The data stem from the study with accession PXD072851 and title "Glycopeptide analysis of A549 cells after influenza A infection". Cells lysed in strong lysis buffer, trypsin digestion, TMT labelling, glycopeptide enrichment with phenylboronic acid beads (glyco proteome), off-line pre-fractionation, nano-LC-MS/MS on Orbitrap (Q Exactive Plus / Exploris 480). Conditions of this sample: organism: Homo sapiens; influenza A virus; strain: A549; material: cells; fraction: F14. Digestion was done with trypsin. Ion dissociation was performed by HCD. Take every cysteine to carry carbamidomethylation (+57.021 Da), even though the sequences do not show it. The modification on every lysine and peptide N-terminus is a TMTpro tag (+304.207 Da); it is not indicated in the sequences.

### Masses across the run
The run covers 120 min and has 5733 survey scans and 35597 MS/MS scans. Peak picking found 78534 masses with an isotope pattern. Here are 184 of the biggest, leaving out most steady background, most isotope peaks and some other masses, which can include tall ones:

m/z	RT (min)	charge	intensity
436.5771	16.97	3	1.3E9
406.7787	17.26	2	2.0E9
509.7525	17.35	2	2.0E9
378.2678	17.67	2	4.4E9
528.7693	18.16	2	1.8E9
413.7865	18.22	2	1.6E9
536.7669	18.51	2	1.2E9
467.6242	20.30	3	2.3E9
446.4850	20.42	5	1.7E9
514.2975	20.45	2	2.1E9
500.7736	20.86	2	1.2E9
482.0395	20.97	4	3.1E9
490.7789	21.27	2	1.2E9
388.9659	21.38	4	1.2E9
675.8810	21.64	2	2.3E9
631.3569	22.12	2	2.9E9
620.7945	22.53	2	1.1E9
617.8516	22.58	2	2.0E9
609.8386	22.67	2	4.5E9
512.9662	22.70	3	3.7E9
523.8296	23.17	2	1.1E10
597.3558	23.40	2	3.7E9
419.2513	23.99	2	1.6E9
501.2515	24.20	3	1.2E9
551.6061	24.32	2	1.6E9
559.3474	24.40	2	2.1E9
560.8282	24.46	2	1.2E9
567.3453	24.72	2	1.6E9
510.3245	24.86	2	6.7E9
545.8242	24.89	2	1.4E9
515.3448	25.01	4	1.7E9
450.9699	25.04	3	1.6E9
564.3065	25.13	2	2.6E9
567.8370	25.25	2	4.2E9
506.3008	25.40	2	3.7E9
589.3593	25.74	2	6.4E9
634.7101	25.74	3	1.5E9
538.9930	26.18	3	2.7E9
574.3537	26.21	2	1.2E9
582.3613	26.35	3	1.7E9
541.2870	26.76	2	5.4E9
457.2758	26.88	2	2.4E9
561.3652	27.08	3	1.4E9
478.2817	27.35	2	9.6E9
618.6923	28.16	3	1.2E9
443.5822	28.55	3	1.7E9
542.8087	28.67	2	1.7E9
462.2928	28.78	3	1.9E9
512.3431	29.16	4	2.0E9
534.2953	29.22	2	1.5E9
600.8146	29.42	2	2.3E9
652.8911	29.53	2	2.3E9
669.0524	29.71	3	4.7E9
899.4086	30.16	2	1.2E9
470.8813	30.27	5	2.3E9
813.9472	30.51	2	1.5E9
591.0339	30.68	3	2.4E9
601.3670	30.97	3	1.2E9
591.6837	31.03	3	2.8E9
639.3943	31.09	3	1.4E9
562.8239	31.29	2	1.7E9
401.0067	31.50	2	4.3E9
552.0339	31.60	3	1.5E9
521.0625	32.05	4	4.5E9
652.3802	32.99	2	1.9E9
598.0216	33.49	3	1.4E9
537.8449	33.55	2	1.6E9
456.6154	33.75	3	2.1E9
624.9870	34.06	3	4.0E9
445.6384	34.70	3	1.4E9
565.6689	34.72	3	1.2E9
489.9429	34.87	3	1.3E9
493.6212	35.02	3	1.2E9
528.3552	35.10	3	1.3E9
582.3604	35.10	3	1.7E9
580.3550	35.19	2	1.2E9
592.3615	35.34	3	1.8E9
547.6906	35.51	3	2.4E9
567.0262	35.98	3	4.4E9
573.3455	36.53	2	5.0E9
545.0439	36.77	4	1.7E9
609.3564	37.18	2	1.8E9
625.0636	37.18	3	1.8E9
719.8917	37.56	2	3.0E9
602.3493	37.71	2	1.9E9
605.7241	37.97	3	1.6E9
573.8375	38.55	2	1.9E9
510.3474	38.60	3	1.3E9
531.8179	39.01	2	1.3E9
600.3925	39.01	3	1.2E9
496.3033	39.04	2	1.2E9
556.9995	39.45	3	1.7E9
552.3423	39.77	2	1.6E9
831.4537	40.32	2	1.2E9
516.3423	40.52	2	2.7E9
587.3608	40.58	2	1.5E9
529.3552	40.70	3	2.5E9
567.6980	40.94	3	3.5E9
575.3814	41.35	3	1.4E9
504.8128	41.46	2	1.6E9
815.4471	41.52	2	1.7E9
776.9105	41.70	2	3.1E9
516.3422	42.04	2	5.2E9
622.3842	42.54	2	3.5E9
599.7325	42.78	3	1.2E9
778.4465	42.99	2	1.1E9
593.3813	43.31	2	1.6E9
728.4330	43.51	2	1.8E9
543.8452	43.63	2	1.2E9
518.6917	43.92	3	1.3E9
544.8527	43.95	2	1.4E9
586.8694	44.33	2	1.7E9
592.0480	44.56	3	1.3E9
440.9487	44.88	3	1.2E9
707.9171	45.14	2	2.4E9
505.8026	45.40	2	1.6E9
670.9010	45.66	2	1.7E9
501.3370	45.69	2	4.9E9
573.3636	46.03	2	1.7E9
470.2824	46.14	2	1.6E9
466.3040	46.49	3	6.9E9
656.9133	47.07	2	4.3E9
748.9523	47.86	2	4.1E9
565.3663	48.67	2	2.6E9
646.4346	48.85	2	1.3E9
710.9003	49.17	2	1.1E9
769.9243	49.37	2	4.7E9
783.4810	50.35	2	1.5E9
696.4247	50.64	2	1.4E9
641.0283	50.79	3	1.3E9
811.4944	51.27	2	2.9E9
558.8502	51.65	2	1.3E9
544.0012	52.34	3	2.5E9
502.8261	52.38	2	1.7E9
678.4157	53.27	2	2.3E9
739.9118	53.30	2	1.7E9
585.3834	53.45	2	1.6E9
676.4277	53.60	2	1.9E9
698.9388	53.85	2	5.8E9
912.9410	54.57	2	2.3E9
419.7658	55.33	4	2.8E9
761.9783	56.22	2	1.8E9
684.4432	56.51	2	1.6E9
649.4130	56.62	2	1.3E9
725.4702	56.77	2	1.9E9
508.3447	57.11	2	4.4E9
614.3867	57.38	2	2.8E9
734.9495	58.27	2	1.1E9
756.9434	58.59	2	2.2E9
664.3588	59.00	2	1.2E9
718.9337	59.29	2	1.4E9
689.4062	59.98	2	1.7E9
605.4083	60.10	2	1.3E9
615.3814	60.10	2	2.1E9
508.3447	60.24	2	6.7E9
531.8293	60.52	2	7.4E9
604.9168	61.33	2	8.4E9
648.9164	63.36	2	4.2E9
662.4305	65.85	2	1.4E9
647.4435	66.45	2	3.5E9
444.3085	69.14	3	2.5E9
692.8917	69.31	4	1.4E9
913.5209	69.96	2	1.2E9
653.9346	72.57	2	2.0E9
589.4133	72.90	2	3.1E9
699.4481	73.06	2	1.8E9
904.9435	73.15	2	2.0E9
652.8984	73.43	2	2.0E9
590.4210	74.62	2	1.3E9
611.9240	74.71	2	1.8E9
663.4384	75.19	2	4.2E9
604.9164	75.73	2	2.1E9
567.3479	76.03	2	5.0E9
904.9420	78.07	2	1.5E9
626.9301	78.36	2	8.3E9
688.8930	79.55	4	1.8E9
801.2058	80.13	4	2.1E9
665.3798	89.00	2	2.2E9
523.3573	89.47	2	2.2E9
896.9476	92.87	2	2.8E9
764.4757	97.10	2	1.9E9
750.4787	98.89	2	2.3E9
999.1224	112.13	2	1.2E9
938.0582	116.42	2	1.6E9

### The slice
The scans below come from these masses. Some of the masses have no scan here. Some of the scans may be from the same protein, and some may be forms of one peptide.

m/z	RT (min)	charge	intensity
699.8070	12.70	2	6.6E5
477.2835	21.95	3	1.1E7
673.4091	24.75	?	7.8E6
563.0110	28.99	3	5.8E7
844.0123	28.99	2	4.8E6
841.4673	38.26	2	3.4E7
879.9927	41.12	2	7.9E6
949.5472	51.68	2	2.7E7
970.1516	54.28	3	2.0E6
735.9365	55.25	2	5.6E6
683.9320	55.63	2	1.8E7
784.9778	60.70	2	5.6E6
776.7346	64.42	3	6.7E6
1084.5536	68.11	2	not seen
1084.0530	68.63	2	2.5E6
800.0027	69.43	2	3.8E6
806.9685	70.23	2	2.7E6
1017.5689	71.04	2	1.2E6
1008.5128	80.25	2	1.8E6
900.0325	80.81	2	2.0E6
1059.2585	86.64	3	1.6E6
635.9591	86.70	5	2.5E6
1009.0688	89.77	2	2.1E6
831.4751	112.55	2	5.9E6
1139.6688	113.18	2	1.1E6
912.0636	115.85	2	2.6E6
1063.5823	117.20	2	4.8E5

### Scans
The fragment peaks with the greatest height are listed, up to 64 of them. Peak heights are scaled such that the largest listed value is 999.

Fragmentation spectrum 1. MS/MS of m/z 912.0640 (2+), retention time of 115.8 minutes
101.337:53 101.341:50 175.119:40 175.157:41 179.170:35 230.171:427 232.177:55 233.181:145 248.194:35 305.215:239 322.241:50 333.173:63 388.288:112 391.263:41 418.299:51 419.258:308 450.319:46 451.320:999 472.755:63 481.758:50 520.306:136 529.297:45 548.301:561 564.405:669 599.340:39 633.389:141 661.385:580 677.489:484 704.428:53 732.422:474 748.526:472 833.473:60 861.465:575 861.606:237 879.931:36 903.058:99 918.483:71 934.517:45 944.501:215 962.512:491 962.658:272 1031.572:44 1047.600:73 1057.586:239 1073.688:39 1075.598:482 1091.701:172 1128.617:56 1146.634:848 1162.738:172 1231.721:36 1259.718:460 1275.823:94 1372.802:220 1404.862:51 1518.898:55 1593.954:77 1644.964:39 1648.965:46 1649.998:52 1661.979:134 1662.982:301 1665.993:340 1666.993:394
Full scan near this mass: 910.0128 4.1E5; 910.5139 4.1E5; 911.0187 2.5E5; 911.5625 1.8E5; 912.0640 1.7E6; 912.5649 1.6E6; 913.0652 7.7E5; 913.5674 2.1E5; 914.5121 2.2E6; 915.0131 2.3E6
Proposed peptide: NELAETLALLK 99%
Identified fragments:
451.320: y(1)
564.405: y(2)
677.489: y(3)
748.526: y(4)
861.606: y(5)
962.658: y(6)
1091.701: y(7)
1162.738: y(8)
1275.823: y(9)
1404.862: y(10)
419.258: b(1)
548.301: b(2)
661.385: b(3)
732.422: b(4)
861.465: b(5)
962.512: b(6)
1075.598: b(7)
1146.634: b(8)
1259.718: b(9)
1372.802: b(10)
1073.688: y(7)-H2O
944.501: b(6)-H2O
1057.586: b(7)-H2O
1128.617: b(8)-H2O
391.263: a(1)
520.306: a(2)
633.389: a(3)
704.428: a(4)
833.473: a(5)
934.517: a(6)
1047.600: a(7)
1231.721: a(9)
903.058: precursor-H2O^2
305.215: whole tag

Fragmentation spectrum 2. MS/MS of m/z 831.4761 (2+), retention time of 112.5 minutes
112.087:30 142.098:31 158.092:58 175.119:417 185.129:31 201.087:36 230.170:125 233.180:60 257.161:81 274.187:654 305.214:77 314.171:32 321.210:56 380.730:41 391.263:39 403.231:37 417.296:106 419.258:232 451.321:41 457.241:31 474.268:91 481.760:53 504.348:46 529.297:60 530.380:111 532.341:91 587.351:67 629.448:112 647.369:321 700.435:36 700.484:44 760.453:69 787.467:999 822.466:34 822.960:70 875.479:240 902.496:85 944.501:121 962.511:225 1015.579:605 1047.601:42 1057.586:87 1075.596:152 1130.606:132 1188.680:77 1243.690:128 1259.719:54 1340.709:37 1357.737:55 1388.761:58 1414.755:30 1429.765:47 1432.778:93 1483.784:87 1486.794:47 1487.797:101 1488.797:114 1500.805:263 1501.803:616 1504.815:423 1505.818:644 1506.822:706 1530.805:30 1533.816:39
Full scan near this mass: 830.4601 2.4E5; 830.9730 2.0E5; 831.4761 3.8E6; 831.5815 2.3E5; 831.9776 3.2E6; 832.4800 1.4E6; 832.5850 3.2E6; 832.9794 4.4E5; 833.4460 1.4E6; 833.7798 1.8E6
Proposed peptide: NLDLDSIIAEVR 99%
Identified fragments:
175.119: y(1)
274.187: y(2)
403.231: y(3)
474.268: y(4)
587.351: y(5)
700.435: y(6)
787.467: y(7)
902.496: y(8)
1015.579: y(9)
1130.606: y(10)
1243.690: y(11)
419.258: b(1)
532.341: b(2)
647.369: b(3)
760.453: b(4)
875.479: b(5)
962.511: b(6)
1075.596: b(7)
1188.680: b(8)
1259.719: b(9)
1388.761: b(10)
158.092: y(1)-NH3
257.161: y(2)-NH3
457.241: y(4)-NH3
944.501: b(6)-H2O
1057.586: b(7)-H2O
391.263: a(1)
504.348: a(2)
1047.601: a(7)
822.466: precursor-H2O^2
822.960: precursor-NH3^2
185.129: internal IA
201.087: internal AE
314.171: internal IAE
112.087: imm(R-NH3)
305.214: whole tag

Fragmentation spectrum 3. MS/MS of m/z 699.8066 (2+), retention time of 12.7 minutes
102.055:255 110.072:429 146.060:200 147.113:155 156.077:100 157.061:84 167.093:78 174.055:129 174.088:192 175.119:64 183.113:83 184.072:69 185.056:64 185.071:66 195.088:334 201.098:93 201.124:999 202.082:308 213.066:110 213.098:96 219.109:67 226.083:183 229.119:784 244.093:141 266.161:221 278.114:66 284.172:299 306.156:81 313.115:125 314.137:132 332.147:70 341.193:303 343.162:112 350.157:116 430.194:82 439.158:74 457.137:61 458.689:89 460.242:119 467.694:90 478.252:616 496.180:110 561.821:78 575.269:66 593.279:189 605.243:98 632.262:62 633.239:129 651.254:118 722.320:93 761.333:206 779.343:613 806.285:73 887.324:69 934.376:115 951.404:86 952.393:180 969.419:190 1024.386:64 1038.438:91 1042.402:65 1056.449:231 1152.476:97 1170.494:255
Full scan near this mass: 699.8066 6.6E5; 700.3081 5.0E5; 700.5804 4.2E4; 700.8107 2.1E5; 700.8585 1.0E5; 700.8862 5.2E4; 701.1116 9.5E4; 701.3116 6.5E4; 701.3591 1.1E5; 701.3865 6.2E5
Proposed peptide: no peptide assigned

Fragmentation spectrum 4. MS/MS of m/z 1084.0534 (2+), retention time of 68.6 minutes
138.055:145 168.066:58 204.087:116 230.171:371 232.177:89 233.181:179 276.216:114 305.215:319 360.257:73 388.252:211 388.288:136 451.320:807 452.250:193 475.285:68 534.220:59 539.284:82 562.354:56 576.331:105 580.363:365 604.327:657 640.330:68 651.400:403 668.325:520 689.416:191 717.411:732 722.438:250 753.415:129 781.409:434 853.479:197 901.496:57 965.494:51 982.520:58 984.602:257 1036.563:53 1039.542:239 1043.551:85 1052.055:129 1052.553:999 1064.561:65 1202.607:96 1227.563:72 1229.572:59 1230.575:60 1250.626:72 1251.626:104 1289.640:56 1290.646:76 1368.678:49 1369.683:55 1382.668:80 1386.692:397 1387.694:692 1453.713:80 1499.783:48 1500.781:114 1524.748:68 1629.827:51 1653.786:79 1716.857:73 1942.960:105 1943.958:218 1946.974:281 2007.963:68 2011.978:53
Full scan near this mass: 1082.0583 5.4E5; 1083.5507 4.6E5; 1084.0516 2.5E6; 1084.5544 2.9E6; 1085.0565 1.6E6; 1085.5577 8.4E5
Proposed peptide: M(+15.99)SELPSYGEMAAEK 99%
Identified fragments:
451.320: y(1)
580.363: y(2)
651.400: y(3)
722.438: y(4)
853.479: y(5)
982.520: y(6)
1039.542: y(7)
1202.607: y(8)
1289.640: y(9)
1386.692: y(10)
1499.783: y(11)
452.250: b(1)
539.284: b(2)
668.325: b(3)
781.409: b(4)
965.494: b(6)
562.354: y(2)-H2O
1368.678: y(10)-H2O
475.285: b(2)-CH4SO
604.327: b(3)-CH4SO
717.411: b(4)-CH4SO
901.496: b(6)-CH4SO
1064.561: b(7)-CH4SO
1250.626: b(9)-CH4SO
640.330: a(3)
753.415: a(4)
1052.055: precursor-CH4SO^2
534.220: internal PSYGE
305.215: whole tag
1251.626: b(9)-CH4SO isotope
1290.646: y(9) isotope
1369.683: y(10)-H2O isotope

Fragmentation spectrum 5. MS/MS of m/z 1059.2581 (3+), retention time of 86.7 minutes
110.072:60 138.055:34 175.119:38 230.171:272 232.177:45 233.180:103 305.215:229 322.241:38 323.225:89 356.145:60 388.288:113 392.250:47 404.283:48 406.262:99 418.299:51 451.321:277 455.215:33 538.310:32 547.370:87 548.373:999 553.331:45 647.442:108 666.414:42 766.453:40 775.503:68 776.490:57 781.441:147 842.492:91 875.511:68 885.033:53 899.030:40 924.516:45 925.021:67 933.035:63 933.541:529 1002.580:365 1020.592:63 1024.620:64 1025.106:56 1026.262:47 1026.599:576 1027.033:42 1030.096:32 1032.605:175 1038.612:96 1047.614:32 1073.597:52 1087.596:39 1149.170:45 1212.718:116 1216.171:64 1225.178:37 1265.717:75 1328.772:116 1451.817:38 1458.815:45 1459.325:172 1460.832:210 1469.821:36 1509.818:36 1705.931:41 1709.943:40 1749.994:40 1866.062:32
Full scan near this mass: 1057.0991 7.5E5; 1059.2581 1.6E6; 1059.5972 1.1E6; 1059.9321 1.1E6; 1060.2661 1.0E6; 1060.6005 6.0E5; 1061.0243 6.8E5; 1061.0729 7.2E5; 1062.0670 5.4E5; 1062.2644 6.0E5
Proposed peptide: TFLDKDAQRLS(+79.97)PIPEEVPK 99%
Identified fragments:
451.321: y(1)
548.373: y(2)
647.442: y(3)
776.490: y(4)
1002.580: y(6)
1212.718: y(8)
406.262: b(1)
553.331: b(2)
666.414: b(3)
781.441: b(4)
1328.772: b(6)
842.492: b(9)^2
899.030: b(10)^2
1087.596: b(13)^2
875.511: y(13)-H3PO4^2
933.035: y(14)-H3PO4^2
1149.170: y(15)-H3PO4^2
1866.062: b(11)-H3PO4
933.541: b(11)-H3PO4^2
1038.612: b(13)-H3PO4^2
1216.171: b(16)-H3PO4^2
1265.717: b(17)-H3PO4^2
1026.599: precursor-H3PO4^3
356.145: internal PEE
455.215: internal PEEV
305.215: whole tag

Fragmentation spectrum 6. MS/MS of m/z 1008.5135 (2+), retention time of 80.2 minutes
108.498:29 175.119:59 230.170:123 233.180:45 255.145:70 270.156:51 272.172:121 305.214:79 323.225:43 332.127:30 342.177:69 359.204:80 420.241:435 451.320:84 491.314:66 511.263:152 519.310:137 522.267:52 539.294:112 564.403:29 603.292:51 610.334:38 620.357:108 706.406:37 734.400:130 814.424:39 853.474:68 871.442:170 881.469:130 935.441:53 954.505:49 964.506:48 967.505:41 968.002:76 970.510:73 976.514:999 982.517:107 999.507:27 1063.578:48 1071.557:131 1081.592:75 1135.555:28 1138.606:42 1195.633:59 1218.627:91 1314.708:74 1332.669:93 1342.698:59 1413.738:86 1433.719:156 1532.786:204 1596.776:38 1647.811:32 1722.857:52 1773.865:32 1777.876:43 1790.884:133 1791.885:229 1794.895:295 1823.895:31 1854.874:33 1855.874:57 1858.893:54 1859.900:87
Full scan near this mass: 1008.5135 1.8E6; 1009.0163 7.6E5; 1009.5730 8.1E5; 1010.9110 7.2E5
Proposed peptide: DVTNFTVGGFAPM(+15.99)SPR 99%
Identified fragments:
175.119: y(1)
272.172: y(2)
359.204: y(3)
603.292: y(5)
935.441: y(9)
1135.555: y(11)
1596.776: y(15)
420.241: b(1)
519.310: b(2)
620.357: b(3)
734.400: b(4)
881.469: b(5)
982.517: b(6)
1081.592: b(7)
1138.606: b(8)
1195.633: b(9)
1342.698: b(10)
1413.738: b(11)
255.145: y(2)-NH3
342.177: y(3)-NH3
539.294: y(5)-CH4SO
610.334: y(6)-CH4SO
814.424: y(8)-CH4SO
871.442: y(9)-CH4SO
970.510: y(10)-CH4SO
1071.557: y(11)-CH4SO
1218.627: y(12)-CH4SO
1332.669: y(13)-CH4SO
1433.719: y(14)-CH4SO
1532.786: y(15)-CH4SO
964.506: b(6)-H2O
1063.578: b(7)-H2O
1823.895: b(15)-H2O
491.314: a(2)
706.406: a(4)
853.474: a(5)
1314.708: a(10)
976.514: precursor-CH4SO^2
999.507: precursor-H2O^2
332.127: internal PM(+15.99)S
305.214: whole tag

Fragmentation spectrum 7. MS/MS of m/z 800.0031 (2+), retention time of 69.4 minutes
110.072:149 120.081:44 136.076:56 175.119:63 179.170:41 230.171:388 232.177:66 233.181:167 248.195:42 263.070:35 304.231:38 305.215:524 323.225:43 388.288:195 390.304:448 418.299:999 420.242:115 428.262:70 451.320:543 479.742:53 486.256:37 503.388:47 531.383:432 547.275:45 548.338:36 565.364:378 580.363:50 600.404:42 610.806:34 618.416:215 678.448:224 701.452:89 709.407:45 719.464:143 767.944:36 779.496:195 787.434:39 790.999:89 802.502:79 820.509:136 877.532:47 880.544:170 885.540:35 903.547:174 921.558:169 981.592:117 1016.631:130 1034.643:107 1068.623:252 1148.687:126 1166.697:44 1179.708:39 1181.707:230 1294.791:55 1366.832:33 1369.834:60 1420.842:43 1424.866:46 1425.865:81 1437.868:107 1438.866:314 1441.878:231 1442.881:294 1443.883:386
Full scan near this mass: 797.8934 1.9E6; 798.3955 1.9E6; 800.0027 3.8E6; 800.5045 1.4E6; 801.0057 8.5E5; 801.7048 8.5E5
Proposed peptide: IISTTTLNK 99%
Identified fragments:
451.320: y(1)
565.364: y(2)
678.448: y(3)
779.496: y(4)
880.544: y(5)
981.592: y(6)
1068.623: y(7)
1181.707: y(8)
418.299: b(1)
531.383: b(2)
618.416: b(3)
719.464: b(4)
820.509: b(5)
921.558: b(6)
1034.643: b(7)
1148.687: b(8)
548.338: y(2)-NH3
600.404: b(3)-H2O
701.452: b(4)-H2O
802.502: b(5)-H2O
903.547: b(6)-H2O
1016.631: b(7)-H2O
390.304: a(1)
503.388: a(2)
790.999: precursor-H2O^2
305.215: whole tag

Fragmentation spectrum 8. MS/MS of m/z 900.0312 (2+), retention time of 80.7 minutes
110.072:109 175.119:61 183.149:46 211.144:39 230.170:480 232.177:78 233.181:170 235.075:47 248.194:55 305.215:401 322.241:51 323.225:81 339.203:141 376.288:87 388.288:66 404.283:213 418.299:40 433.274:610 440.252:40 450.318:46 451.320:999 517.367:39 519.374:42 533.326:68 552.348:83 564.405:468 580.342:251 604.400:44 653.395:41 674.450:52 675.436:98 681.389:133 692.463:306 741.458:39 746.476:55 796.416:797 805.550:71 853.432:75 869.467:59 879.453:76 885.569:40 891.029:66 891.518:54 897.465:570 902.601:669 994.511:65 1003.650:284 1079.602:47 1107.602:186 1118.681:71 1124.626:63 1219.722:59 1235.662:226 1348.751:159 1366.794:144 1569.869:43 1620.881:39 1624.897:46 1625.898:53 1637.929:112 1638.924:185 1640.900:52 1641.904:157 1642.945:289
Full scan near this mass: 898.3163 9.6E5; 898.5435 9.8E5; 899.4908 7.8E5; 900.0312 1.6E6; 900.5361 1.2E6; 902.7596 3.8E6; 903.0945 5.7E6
Proposed peptide: QFTDTPLQIK 99%
Identified fragments:
451.320: y(1)
564.405: y(2)
692.463: y(3)
805.550: y(4)
902.601: y(5)
1003.650: y(6)
1118.681: y(7)
1219.722: y(8)
1366.794: y(9)
433.274: b(1)
580.342: b(2)
681.389: b(3)
796.416: b(4)
897.465: b(5)
994.511: b(6)
1107.602: b(7)
1235.662: b(8)
1348.751: b(9)
674.450: y(3)-H2O
675.436: y(3)-NH3
885.569: y(5)-NH3
879.453: b(5)-H2O
552.348: a(2)
653.395: a(3)
869.467: a(5)
1079.602: a(7)
891.029: precursor-H2O^2
891.518: precursor-NH3^2
183.149: internal PL-CO
211.144: internal PL
339.203: internal PLQ
440.252: internal TPLQ
305.215: whole tag

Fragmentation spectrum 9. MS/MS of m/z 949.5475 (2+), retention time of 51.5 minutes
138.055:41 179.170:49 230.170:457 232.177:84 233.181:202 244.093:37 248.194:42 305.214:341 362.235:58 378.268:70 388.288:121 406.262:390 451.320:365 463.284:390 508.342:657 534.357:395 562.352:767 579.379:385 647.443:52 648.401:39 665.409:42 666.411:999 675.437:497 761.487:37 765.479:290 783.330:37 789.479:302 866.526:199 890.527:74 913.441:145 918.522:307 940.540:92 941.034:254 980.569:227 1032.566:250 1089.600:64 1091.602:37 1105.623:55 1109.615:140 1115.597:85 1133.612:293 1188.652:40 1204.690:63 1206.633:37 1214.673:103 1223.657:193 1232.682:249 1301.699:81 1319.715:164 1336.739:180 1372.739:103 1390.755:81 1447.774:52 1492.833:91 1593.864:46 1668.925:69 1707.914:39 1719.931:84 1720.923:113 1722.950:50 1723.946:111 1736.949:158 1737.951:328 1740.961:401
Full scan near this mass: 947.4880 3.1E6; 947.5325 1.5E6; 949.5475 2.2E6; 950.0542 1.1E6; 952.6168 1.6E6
Proposed peptide: TGVLNENTVSAGK 99%
Identified fragments:
451.320: y(1)
508.342: y(2)
579.379: y(3)
666.411: y(4)
765.479: y(5)
866.526: y(6)
980.569: y(7)
1109.615: y(8)
1223.657: y(9)
1336.739: y(10)
1492.833: y(12)
406.262: b(1)
463.284: b(2)
562.352: b(3)
675.437: b(4)
789.479: b(5)
918.522: b(6)
1032.566: b(7)
1133.612: b(8)
1232.682: b(9)
1319.715: b(10)
1390.755: b(11)
1447.774: b(12)
648.401: y(4)-H2O
1091.602: y(8)-H2O
1206.633: y(9)-NH3
1115.597: b(8)-H2O
1214.673: b(9)-H2O
1301.699: b(10)-H2O
1372.739: b(11)-H2O
378.268: a(1)
534.357: a(3)
647.443: a(4)
761.487: a(5)
890.527: a(6)
1105.623: a(8)
1204.690: a(9)
940.540: precursor-H2O^2
941.034: precursor-NH3^2
244.093: internal NE
305.214: whole tag

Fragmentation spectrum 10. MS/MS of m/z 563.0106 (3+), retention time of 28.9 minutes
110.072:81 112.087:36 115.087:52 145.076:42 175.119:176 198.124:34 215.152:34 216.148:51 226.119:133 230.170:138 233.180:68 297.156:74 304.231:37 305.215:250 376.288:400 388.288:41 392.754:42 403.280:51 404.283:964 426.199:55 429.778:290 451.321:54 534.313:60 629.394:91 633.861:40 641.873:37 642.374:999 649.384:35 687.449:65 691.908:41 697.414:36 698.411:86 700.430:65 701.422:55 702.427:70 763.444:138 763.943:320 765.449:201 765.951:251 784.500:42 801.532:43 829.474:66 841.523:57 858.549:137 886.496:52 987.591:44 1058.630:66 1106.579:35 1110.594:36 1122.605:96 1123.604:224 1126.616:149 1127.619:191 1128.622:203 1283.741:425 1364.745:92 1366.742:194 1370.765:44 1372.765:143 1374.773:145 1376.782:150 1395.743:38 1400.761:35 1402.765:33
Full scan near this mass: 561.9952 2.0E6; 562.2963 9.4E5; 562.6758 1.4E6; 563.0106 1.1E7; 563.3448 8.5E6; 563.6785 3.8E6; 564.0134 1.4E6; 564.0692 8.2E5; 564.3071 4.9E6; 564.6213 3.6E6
Proposed peptide: VPQAEGPPKR 99%
Identified fragments:
175.119: y(1)
801.532: y(4)
858.549: y(5)
429.778: y(5)^2
987.591: y(6)
1058.630: y(7)
1283.741: y(9)
642.374: y(9)^2
404.283: b(1)
629.394: b(3)
700.430: b(4)
829.474: b(5)
886.496: b(6)
687.449: y(3)-NH3
784.500: y(4)-NH3
392.754: y(4)-NH3^2
841.523: y(5)-NH3
633.861: y(9)-NH3^2
376.288: a(1)
198.124: internal PQ-CO
226.119: internal PQ
297.156: internal PQA
426.199: internal PQAE
112.087: imm(R-NH3)
305.215: whole tag

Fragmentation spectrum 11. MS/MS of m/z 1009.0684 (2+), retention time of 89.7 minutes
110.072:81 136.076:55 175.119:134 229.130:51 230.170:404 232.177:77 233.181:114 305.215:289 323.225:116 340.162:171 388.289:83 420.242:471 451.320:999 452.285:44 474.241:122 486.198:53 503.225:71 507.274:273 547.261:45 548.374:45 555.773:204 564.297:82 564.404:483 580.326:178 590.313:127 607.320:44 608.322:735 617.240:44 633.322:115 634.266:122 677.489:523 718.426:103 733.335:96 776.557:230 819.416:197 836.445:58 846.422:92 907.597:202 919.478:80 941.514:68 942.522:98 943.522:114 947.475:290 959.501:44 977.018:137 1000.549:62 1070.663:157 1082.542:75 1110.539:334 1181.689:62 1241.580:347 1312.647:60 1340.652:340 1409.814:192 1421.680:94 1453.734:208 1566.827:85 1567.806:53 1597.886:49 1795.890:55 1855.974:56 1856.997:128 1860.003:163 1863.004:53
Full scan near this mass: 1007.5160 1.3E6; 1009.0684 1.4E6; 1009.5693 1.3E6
Proposed peptide: DSTPNQYMVLIK 99%
Identified fragments:
451.320: y(1)
564.404: y(2)
677.489: y(3)
776.557: y(4)
907.597: y(5)
1070.663: y(6)
1409.814: y(9)
1597.886: y(11)
420.242: b(1)
507.274: b(2)
608.322: b(3)
819.416: b(5)
947.475: b(6)
1110.539: b(7)
1241.580: b(8)
1340.652: b(9)
1453.734: b(10)
1566.827: b(11)
1181.689: y(7)-NH3
590.313: b(3)-H2O
580.326: a(3)
919.478: a(6)
1082.542: a(7)
1312.647: a(9)
1000.549: precursor-NH3^2
340.162: internal PNQ
503.225: internal PNQY
634.266: internal PNQYM
733.335: internal PNQYMV
136.076: imm(Y)
305.215: whole tag

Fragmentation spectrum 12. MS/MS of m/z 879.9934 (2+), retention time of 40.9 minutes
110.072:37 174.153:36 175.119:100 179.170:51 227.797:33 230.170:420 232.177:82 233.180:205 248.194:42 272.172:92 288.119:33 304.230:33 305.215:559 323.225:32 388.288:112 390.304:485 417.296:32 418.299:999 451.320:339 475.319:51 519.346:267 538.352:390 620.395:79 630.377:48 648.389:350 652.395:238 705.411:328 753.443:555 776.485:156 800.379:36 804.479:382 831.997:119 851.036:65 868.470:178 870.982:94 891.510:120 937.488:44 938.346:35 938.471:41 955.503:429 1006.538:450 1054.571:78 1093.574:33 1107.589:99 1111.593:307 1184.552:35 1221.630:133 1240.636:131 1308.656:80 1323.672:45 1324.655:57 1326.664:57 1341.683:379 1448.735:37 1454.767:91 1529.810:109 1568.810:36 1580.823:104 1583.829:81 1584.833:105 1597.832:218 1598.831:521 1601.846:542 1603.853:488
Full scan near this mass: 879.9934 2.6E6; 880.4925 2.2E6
Proposed peptide: ITEGVSDTNSK 99%
Identified fragments:
451.320: y(1)
538.352: y(2)
652.395: y(3)
753.443: y(4)
868.470: y(5)
955.503: y(6)
1054.571: y(7)
1111.593: y(8)
1240.636: y(9)
1341.683: y(10)
418.299: b(1)
519.346: b(2)
648.389: b(3)
705.411: b(4)
804.479: b(5)
891.510: b(6)
1006.538: b(7)
1107.589: b(8)
1221.630: b(9)
1308.656: b(10)
937.488: y(6)-H2O
938.471: y(6)-NH3
1093.574: y(8)-H2O
1323.672: y(10)-H2O
1324.655: y(10)-NH3
630.377: b(3)-H2O
390.304: a(1)
620.395: a(3)
776.485: a(5)
870.982: precursor-H2O^2
288.119: internal TEG
305.215: whole tag

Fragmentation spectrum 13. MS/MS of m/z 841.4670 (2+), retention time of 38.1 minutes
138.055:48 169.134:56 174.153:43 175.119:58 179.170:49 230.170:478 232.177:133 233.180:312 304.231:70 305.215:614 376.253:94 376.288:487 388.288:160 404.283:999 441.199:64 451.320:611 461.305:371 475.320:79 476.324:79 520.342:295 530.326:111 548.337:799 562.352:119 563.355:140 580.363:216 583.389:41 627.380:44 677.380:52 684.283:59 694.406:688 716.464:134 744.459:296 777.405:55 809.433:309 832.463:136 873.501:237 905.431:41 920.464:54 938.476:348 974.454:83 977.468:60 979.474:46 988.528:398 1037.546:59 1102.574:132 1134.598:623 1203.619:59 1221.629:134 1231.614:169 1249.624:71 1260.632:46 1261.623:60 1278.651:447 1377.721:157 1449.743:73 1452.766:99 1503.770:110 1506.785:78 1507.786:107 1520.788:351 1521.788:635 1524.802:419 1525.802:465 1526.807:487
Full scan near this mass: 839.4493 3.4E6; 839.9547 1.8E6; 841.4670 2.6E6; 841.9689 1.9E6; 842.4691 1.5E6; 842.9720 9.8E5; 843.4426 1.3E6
Proposed peptide: VGSPVEDNEK 99%
Identified fragments:
451.320: y(1)
580.363: y(2)
694.406: y(3)
809.433: y(4)
938.476: y(5)
1037.546: y(6)
1134.598: y(7)
1221.629: y(8)
1278.651: y(9)
404.283: b(1)
461.305: b(2)
548.337: b(3)
744.459: b(5)
873.501: b(6)
988.528: b(7)
1102.574: b(8)
1231.614: b(9)
562.352: y(2)-H2O
677.380: y(3)-NH3
920.464: y(5)-H2O
1203.619: y(8)-H2O
1260.632: y(9)-H2O
1261.623: y(9)-NH3
530.326: b(3)-H2O
627.380: b(4)-H2O
376.288: a(1)
520.342: a(3)
716.464: a(5)
832.463: precursor-H2O^2
441.199: internal PVED
684.283: internal PVEDNE
305.215: whole tag

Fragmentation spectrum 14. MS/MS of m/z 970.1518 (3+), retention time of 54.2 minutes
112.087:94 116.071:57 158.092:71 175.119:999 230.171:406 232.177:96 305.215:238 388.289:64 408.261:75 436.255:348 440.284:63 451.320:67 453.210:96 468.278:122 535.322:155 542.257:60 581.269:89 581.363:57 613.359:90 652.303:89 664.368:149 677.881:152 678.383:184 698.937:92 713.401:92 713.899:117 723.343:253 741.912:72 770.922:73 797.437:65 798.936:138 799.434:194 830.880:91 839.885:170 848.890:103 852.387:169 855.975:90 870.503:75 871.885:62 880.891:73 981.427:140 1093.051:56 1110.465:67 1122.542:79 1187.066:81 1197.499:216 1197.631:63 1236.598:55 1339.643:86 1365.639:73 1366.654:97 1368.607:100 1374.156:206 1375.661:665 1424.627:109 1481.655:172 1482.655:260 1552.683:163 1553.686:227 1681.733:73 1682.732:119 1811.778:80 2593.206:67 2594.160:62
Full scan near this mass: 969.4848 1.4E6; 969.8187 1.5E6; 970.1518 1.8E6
Proposed peptide: MVEKEEAGGGISEEEAAQYDR isolated at M+2 99%
Identified fragments:
175.119: y(1)
453.210: y(3)
581.269: y(4)
652.303: y(5)
723.343: y(6)
852.387: y(7)
981.427: y(8)
1110.465: y(9)
1197.499: y(10)
1424.627: y(13)
1481.655: y(14)
1552.683: y(15)
1681.733: y(16)
436.255: b(1)
535.322: b(2)
664.368: b(3)
613.359: b(5)^2
677.881: b(6)^2
713.401: b(7)^2
741.912: b(8)^2
798.936: b(10)^2
1366.654: b(20)^2
158.092: y(1)-NH3
408.261: a(1)
112.087: imm(R-NH3)
305.215: whole tag
678.383: b(6)^2 isotope
713.899: b(7)^2 isotope
799.434: b(10)^2 isotope
1482.655: y(14) isotope
1553.686: y(15) isotope
1682.732: y(16) isotope

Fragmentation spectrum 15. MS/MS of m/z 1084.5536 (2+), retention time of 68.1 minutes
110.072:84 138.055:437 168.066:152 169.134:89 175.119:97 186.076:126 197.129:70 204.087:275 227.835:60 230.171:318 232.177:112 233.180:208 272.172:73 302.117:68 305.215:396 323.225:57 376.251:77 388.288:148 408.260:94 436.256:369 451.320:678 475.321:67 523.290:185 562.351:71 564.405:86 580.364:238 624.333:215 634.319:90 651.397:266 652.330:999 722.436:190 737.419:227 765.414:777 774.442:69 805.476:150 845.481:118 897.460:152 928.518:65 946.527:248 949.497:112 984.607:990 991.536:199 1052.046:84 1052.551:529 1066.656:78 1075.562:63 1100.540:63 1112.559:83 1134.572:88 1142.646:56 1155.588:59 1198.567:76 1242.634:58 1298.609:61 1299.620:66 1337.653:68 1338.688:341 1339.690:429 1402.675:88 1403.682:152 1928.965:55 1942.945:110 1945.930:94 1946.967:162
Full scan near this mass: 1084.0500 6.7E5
Proposed peptide: MSELPSYGEM(+15.99)AAEK isolated at M+1 99%
Identified fragments:
451.320: y(1)
580.364: y(2)
651.397: y(3)
722.436: y(4)
1402.675: y(10)
436.256: b(1)
523.290: b(2)
652.330: b(3)
765.414: b(4)
949.497: b(6)
1112.559: b(7)
562.351: y(2)-H2O
805.476: y(5)-CH4SO
991.536: y(7)-CH4SO
1338.688: y(10)-CH4SO
634.319: b(3)-H2O
408.260: a(1)
624.333: a(3)
737.419: a(4)
1052.046: precursor-CH4SO^2
305.215: whole tag
1052.551: precursor-CH4SO^2 isotope
1339.690: y(10)-CH4SO isotope
1403.682: y(10) isotope

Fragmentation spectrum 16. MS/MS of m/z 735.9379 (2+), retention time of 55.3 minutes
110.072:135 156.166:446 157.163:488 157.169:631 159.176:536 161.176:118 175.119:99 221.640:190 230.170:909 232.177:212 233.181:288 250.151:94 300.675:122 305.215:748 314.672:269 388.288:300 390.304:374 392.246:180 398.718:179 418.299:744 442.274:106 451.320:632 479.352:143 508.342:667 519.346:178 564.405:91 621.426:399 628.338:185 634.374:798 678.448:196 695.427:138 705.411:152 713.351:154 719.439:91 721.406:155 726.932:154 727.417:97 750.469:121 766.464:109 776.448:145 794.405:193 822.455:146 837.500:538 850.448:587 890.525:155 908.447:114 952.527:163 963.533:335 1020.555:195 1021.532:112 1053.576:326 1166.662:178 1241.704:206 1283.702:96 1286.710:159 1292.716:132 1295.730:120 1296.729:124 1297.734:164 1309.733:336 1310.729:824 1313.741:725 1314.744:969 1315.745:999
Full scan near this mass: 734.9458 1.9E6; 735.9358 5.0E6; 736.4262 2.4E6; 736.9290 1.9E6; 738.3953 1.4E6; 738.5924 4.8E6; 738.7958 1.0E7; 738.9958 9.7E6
Proposed peptide: LTDSELGK 99%
Identified fragments:
451.320: y(1)
508.342: y(2)
621.426: y(3)
750.469: y(4)
837.500: y(5)
952.527: y(6)
1053.576: y(7)
418.299: b(1)
519.346: b(2)
634.374: b(3)
721.406: b(4)
850.448: b(5)
963.533: b(6)
1020.555: b(7)
390.304: a(1)
822.455: a(5)
726.932: precursor-H2O^2
727.417: precursor-NH3^2
305.215: whole tag

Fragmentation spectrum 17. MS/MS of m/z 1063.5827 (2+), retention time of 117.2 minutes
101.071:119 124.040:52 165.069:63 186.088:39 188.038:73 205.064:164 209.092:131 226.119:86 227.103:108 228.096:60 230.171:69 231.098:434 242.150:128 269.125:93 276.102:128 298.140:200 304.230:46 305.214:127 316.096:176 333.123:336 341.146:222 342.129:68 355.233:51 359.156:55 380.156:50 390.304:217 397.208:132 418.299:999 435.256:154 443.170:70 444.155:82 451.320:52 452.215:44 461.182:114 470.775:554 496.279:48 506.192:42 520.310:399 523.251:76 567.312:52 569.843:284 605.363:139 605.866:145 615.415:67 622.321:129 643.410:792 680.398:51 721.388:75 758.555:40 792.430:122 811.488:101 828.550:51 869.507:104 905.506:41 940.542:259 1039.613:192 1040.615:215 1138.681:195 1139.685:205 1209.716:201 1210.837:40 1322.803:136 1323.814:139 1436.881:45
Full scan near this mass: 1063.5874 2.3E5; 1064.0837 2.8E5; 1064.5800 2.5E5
Proposed peptide: LPQPEAVVALLQGM(+15.99)QPD 99%
Identified fragments:
231.098: y(2)
359.156: y(3)
506.192: y(4)
418.299: b(1)
643.410: b(3)
869.507: b(5)
940.542: b(6)
1039.613: b(7)
1138.681: b(8)
1209.716: b(9)
1322.803: b(10)
341.146: y(3)-H2O
342.129: y(3)-NH3
390.304: a(1)
615.415: a(3)
186.088: internal QG
205.064: internal GM(+15.99)
209.092: internal PE-H2O
226.119: internal PQ
227.103: internal PE
242.150: internal LQ
276.102: internal M(+15.99)Q
298.140: internal PEA
333.123: internal QGM(+15.99)
355.233: internal LLQ
397.208: internal PEAV
452.215: internal PQPE
461.182: internal QGM(+15.99)Q
496.279: internal PEAVV
523.251: internal PQPEA
567.312: internal PEAVVA
622.321: internal PQPEAV
101.071: imm(Q)
305.214: whole tag
1040.615: b(7) isotope
1139.685: b(8) isotope
1323.814: b(10) isotope

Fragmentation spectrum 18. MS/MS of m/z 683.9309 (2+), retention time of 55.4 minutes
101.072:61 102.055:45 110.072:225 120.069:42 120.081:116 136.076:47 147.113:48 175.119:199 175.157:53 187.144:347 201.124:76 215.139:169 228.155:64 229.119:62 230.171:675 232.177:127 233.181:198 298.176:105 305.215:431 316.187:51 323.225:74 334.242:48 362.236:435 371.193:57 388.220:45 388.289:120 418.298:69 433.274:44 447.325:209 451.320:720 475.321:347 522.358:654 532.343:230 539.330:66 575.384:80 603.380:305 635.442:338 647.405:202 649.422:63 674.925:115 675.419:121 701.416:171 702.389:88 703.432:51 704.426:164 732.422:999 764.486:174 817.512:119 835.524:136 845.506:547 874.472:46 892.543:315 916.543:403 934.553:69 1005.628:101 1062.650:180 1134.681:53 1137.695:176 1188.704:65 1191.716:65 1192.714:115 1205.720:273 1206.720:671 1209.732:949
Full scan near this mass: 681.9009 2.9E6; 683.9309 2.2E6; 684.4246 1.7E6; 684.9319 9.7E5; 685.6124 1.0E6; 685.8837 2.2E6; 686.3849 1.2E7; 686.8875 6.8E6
Proposed peptide: GLGAEIAK 99%
Identified fragments:
451.320: y(1)
522.358: y(2)
635.442: y(3)
764.486: y(4)
835.524: y(5)
892.543: y(6)
1005.628: y(7)
362.236: b(1)
475.321: b(2)
532.343: b(3)
603.380: b(4)
732.422: b(5)
845.506: b(6)
916.543: b(7)
817.512: y(5)-H2O
334.242: a(1)
447.325: a(2)
575.384: a(4)
704.426: a(5)
674.925: precursor-H2O^2
675.419: precursor-NH3^2
371.193: internal LGAE
102.055: imm(E)
305.215: whole tag

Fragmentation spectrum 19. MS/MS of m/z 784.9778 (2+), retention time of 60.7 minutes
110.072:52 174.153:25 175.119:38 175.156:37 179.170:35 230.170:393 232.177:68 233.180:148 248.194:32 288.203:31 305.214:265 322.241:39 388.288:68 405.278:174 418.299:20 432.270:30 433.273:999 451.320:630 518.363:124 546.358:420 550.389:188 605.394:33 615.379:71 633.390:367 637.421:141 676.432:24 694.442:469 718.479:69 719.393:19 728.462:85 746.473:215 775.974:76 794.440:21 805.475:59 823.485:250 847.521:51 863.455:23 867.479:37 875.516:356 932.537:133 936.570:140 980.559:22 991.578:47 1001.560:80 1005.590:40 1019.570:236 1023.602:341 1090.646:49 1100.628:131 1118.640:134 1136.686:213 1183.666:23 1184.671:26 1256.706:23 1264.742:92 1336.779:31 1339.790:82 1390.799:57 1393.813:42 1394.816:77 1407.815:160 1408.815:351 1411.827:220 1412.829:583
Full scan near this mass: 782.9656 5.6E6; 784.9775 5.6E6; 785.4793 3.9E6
Proposed peptide: QISLEGSVK 99%
Identified fragments:
451.320: y(1)
550.389: y(2)
637.421: y(3)
694.442: y(4)
823.485: y(5)
936.570: y(6)
1023.602: y(7)
1136.686: y(8)
433.273: b(1)
546.358: b(2)
633.390: b(3)
746.473: b(4)
875.516: b(5)
932.537: b(6)
1019.570: b(7)
1118.640: b(8)
676.432: y(4)-H2O
805.475: y(5)-H2O
1005.590: y(7)-H2O
615.379: b(3)-H2O
728.462: b(4)-H2O
1001.560: b(7)-H2O
1100.628: b(8)-H2O
405.278: a(1)
518.363: a(2)
605.394: a(3)
718.479: a(4)
847.521: a(5)
991.578: a(7)
1090.646: a(8)
775.974: precursor-H2O^2
305.214: whole tag

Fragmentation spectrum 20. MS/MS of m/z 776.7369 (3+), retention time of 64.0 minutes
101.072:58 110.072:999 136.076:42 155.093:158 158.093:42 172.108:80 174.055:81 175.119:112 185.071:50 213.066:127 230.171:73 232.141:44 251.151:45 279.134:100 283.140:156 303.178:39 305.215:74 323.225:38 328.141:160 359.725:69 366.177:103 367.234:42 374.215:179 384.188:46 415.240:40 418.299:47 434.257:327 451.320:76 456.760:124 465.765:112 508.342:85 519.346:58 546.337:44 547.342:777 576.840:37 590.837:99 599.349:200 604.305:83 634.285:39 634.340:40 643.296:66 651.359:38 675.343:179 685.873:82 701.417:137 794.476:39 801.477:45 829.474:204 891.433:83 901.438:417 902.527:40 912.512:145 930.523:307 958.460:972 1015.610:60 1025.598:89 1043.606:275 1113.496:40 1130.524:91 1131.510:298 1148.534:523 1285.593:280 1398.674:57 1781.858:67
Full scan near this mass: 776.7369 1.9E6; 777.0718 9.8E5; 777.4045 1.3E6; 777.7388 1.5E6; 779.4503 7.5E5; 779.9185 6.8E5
Proposed peptide: ELPGQTLHW(+3.99)GPEATEAAGR 90%
Identified fragments:
175.119: y(1)
232.141: y(2)
303.178: y(3)
374.215: y(4)
604.305: y(6)
675.343: y(7)
901.438: y(9)
958.460: y(10)
1148.534: y(11)
1285.593: y(12)
643.296: y(12)^2
1398.674: y(13)
1781.858: y(17)
891.433: y(17)^2
434.257: b(1)
547.342: b(2)
701.417: b(4)
829.474: b(5)
930.523: b(6)
1043.606: b(7)
590.837: b(8)^2
685.873: b(9)^2
158.093: y(1)-NH3
1130.524: y(11)-H2O
1131.510: y(11)-NH3
912.512: b(6)-H2O
1025.598: b(7)-H2O
519.346: a(2)
801.477: a(5)
902.527: a(6)
1015.610: a(7)
251.151: internal LH
283.140: internal PGQ
328.141: internal HW(+3.99)
384.188: internal PGQT
101.072: imm(Q)
110.072: imm(H)
305.215: whole tag

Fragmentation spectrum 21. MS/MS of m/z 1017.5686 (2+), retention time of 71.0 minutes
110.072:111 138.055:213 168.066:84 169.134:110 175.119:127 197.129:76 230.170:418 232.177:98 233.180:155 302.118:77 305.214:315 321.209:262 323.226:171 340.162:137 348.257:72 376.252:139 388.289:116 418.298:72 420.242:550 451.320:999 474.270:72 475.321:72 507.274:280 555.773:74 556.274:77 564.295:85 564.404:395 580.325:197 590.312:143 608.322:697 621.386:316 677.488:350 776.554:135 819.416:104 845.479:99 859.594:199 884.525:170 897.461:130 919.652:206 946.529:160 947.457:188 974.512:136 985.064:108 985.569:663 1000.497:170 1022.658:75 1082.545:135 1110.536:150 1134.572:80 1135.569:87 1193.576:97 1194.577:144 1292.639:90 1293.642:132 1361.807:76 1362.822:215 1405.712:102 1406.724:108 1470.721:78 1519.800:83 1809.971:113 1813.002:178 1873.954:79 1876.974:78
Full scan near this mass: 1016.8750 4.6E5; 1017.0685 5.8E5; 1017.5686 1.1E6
Proposed peptide: DSTPNQYM(+15.99)VLIK isolated at M+1 99%
Identified fragments:
451.320: y(1)
564.404: y(2)
677.488: y(3)
776.554: y(4)
420.242: b(1)
507.274: b(2)
608.322: b(3)
819.416: b(5)
1110.536: b(7)
859.594: y(5)-CH4SO
1022.658: y(6)-CH4SO
1361.807: y(9)-CH4SO
590.312: b(3)-H2O
1193.576: b(8)-CH4SO
1292.639: b(9)-CH4SO
580.325: a(3)
1082.545: a(7)
985.064: precursor-CH4SO^2
340.162: internal PNQ
305.214: whole tag
985.569: precursor-CH4SO^2 isotope
1194.577: b(8)-CH4SO isotope
1293.642: b(9)-CH4SO isotope

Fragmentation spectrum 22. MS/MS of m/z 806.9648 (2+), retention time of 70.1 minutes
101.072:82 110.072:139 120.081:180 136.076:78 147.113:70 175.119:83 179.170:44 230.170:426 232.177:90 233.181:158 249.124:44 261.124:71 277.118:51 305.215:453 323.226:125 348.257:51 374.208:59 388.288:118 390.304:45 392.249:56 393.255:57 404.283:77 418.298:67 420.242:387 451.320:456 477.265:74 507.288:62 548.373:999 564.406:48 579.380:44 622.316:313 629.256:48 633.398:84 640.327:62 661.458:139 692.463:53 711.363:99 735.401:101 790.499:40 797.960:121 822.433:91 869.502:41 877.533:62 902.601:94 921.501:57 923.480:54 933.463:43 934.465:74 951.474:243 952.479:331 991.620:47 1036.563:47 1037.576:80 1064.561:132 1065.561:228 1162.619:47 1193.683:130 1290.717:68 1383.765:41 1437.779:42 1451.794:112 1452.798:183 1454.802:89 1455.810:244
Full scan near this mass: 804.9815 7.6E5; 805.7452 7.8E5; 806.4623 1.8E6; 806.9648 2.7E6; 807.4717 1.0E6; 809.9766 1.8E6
Proposed peptide: unidentified

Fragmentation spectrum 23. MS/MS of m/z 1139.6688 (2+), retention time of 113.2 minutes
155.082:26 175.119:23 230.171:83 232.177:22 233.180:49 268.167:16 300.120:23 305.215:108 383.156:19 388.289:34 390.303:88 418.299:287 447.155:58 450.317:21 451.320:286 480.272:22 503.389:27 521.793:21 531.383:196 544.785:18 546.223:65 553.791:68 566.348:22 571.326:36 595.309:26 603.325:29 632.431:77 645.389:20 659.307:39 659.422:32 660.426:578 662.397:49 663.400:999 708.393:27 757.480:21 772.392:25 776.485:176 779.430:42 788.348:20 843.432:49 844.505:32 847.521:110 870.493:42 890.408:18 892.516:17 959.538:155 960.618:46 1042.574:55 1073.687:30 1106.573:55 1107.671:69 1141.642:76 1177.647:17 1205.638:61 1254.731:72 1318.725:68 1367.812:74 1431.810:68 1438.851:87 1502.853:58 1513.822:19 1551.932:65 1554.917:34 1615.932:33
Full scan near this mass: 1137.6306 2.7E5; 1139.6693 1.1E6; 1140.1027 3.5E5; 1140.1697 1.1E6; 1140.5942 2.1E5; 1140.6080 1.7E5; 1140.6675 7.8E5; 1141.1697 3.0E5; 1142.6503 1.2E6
Proposed peptide: LLEPSDM(+15.99)VLLAIPDK 99%
Identified fragments:
451.320: y(1)
566.348: y(2)
663.400: y(3)
776.485: y(4)
847.521: y(5)
1073.687: y(7)
418.299: b(1)
531.383: b(2)
660.426: b(3)
757.480: b(4)
844.505: b(5)
959.538: b(6)
1106.573: b(7)
1205.638: b(8)
1318.725: b(9)
1431.810: b(10)
1502.853: b(11)
1615.932: b(12)
645.389: y(3)-H2O
1554.917: y(12)-CH4SO
1042.574: b(7)-CH4SO
1141.642: b(8)-CH4SO
1254.731: b(9)-CH4SO
1367.812: b(10)-CH4SO
1438.851: b(11)-CH4SO
1551.932: b(12)-CH4SO
390.303: a(1)
503.389: a(2)
632.431: a(3)
1177.647: a(8)
1107.671: precursor-CH4SO^2
300.120: internal PSD
447.155: internal PSDM(+15.99)
546.223: internal PSDM(+15.99)V
659.307: internal PSDM(+15.99)VL
305.215: whole tag

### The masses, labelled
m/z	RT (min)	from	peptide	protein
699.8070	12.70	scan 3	unassigned	-
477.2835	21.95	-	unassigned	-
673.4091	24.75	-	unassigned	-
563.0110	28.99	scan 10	VPQAEGPPKR	SCRIB
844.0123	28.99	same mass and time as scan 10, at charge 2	VPQAEGPPKR	SCRIB
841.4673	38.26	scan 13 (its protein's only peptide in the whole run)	VGSPVEDNEK	PSMD4 (rests on one peptide)
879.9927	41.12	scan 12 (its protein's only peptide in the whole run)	ITEGVSDTNSK	UEVLD (rests on one peptide)
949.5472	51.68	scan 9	TGVLNENTVSAGK	EHBP1
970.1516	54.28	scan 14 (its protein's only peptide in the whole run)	MVEKEEAGGGISEEEAAQYDR isolated at M+2	SAE1 (rests on one peptide)
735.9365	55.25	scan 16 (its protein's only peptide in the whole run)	LTDSELGK	VPS54 (rests on one peptide)
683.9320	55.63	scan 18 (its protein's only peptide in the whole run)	GLGAEIAK	SAE1 (rests on one peptide)
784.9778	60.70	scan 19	QISLEGSVK	CAVIN2
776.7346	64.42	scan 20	ELPGQTLHW(+3.99)GPEATEAAGR	SCRIB
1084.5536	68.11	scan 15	MSELPSYGEM(+15.99)AAEK isolated at M+1	EHBP1
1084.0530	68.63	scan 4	M(+15.99)SELPSYGEMAAEK	EHBP1
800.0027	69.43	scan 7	IISTTTLNK	KRT4 (or a close relative), a contaminant
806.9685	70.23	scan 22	unassigned	-
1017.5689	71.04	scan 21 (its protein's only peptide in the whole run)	DSTPNQYM(+15.99)VLIK isolated at M+1	BRAP (rests on one peptide)
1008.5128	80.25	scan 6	DVTNFTVGGFAPM(+15.99)SPR	SUPT5H
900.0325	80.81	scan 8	QFTDTPLQIK	SUPT5H
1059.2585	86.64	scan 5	TFLDKDAQRLS(+79.97)PIPEEVPK	RSF1
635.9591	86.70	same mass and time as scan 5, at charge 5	TFLDKDAQRLS(+79.97)PIPEEVPK	RSF1
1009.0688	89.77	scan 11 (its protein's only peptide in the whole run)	DSTPNQYMVLIK	BRAP (rests on one peptide)
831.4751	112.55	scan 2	NLDLDSIIAEVR	KRT4 (or a close relative), a contaminant
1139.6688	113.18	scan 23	LLEPSDM(+15.99)VLLAIPDK	EHBP1
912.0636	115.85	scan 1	NELAETLALLK	RSF1
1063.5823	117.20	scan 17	LPQPEAVVALLQGM(+15.99)QPD	SCRIB

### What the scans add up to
- Scans 1 and 5: 2 peptides of Remodeling and spacing factor 1 (RSF1, Q96T23). These scans cover residues 196-206 and 594-612 of its 1441 residues.
- Scans 2 and 7: 2 peptides of Keratin, type II cytoskeletal 4 (KRT4, P19013), a common contaminant. These scans cover residues 301-312 and 510-518 of its 520 residues. 1 of the peptides could also come from a close relative.
- Scans 4, 9, 15 and 23: 3 peptides of EH domain-binding protein 1 (EHBP1, Q8NDI1). These scans cover residues 411-423, 519-533 and 882-895 of its 1231 residues.
- Scans 6 and 8: 2 peptides of Transcription elongation factor SPT5 (SUPT5H, O00267). These scans cover residues 204-213 and 653-668 of its 1087 residues.
- Scans 10, 17 and 20: 3 peptides of Protein scribble homolog (SCRIB, Q14160). These scans cover residues 619-635, 1241-1259 and 1367-1376 of its 1655 residues.
- Scans 14 and 18: 2 peptides of SUMO-activating enzyme subunit 1 (SAE1, Q9UBE0). These scans cover residues 1-21 and 46-53 of its 346 residues.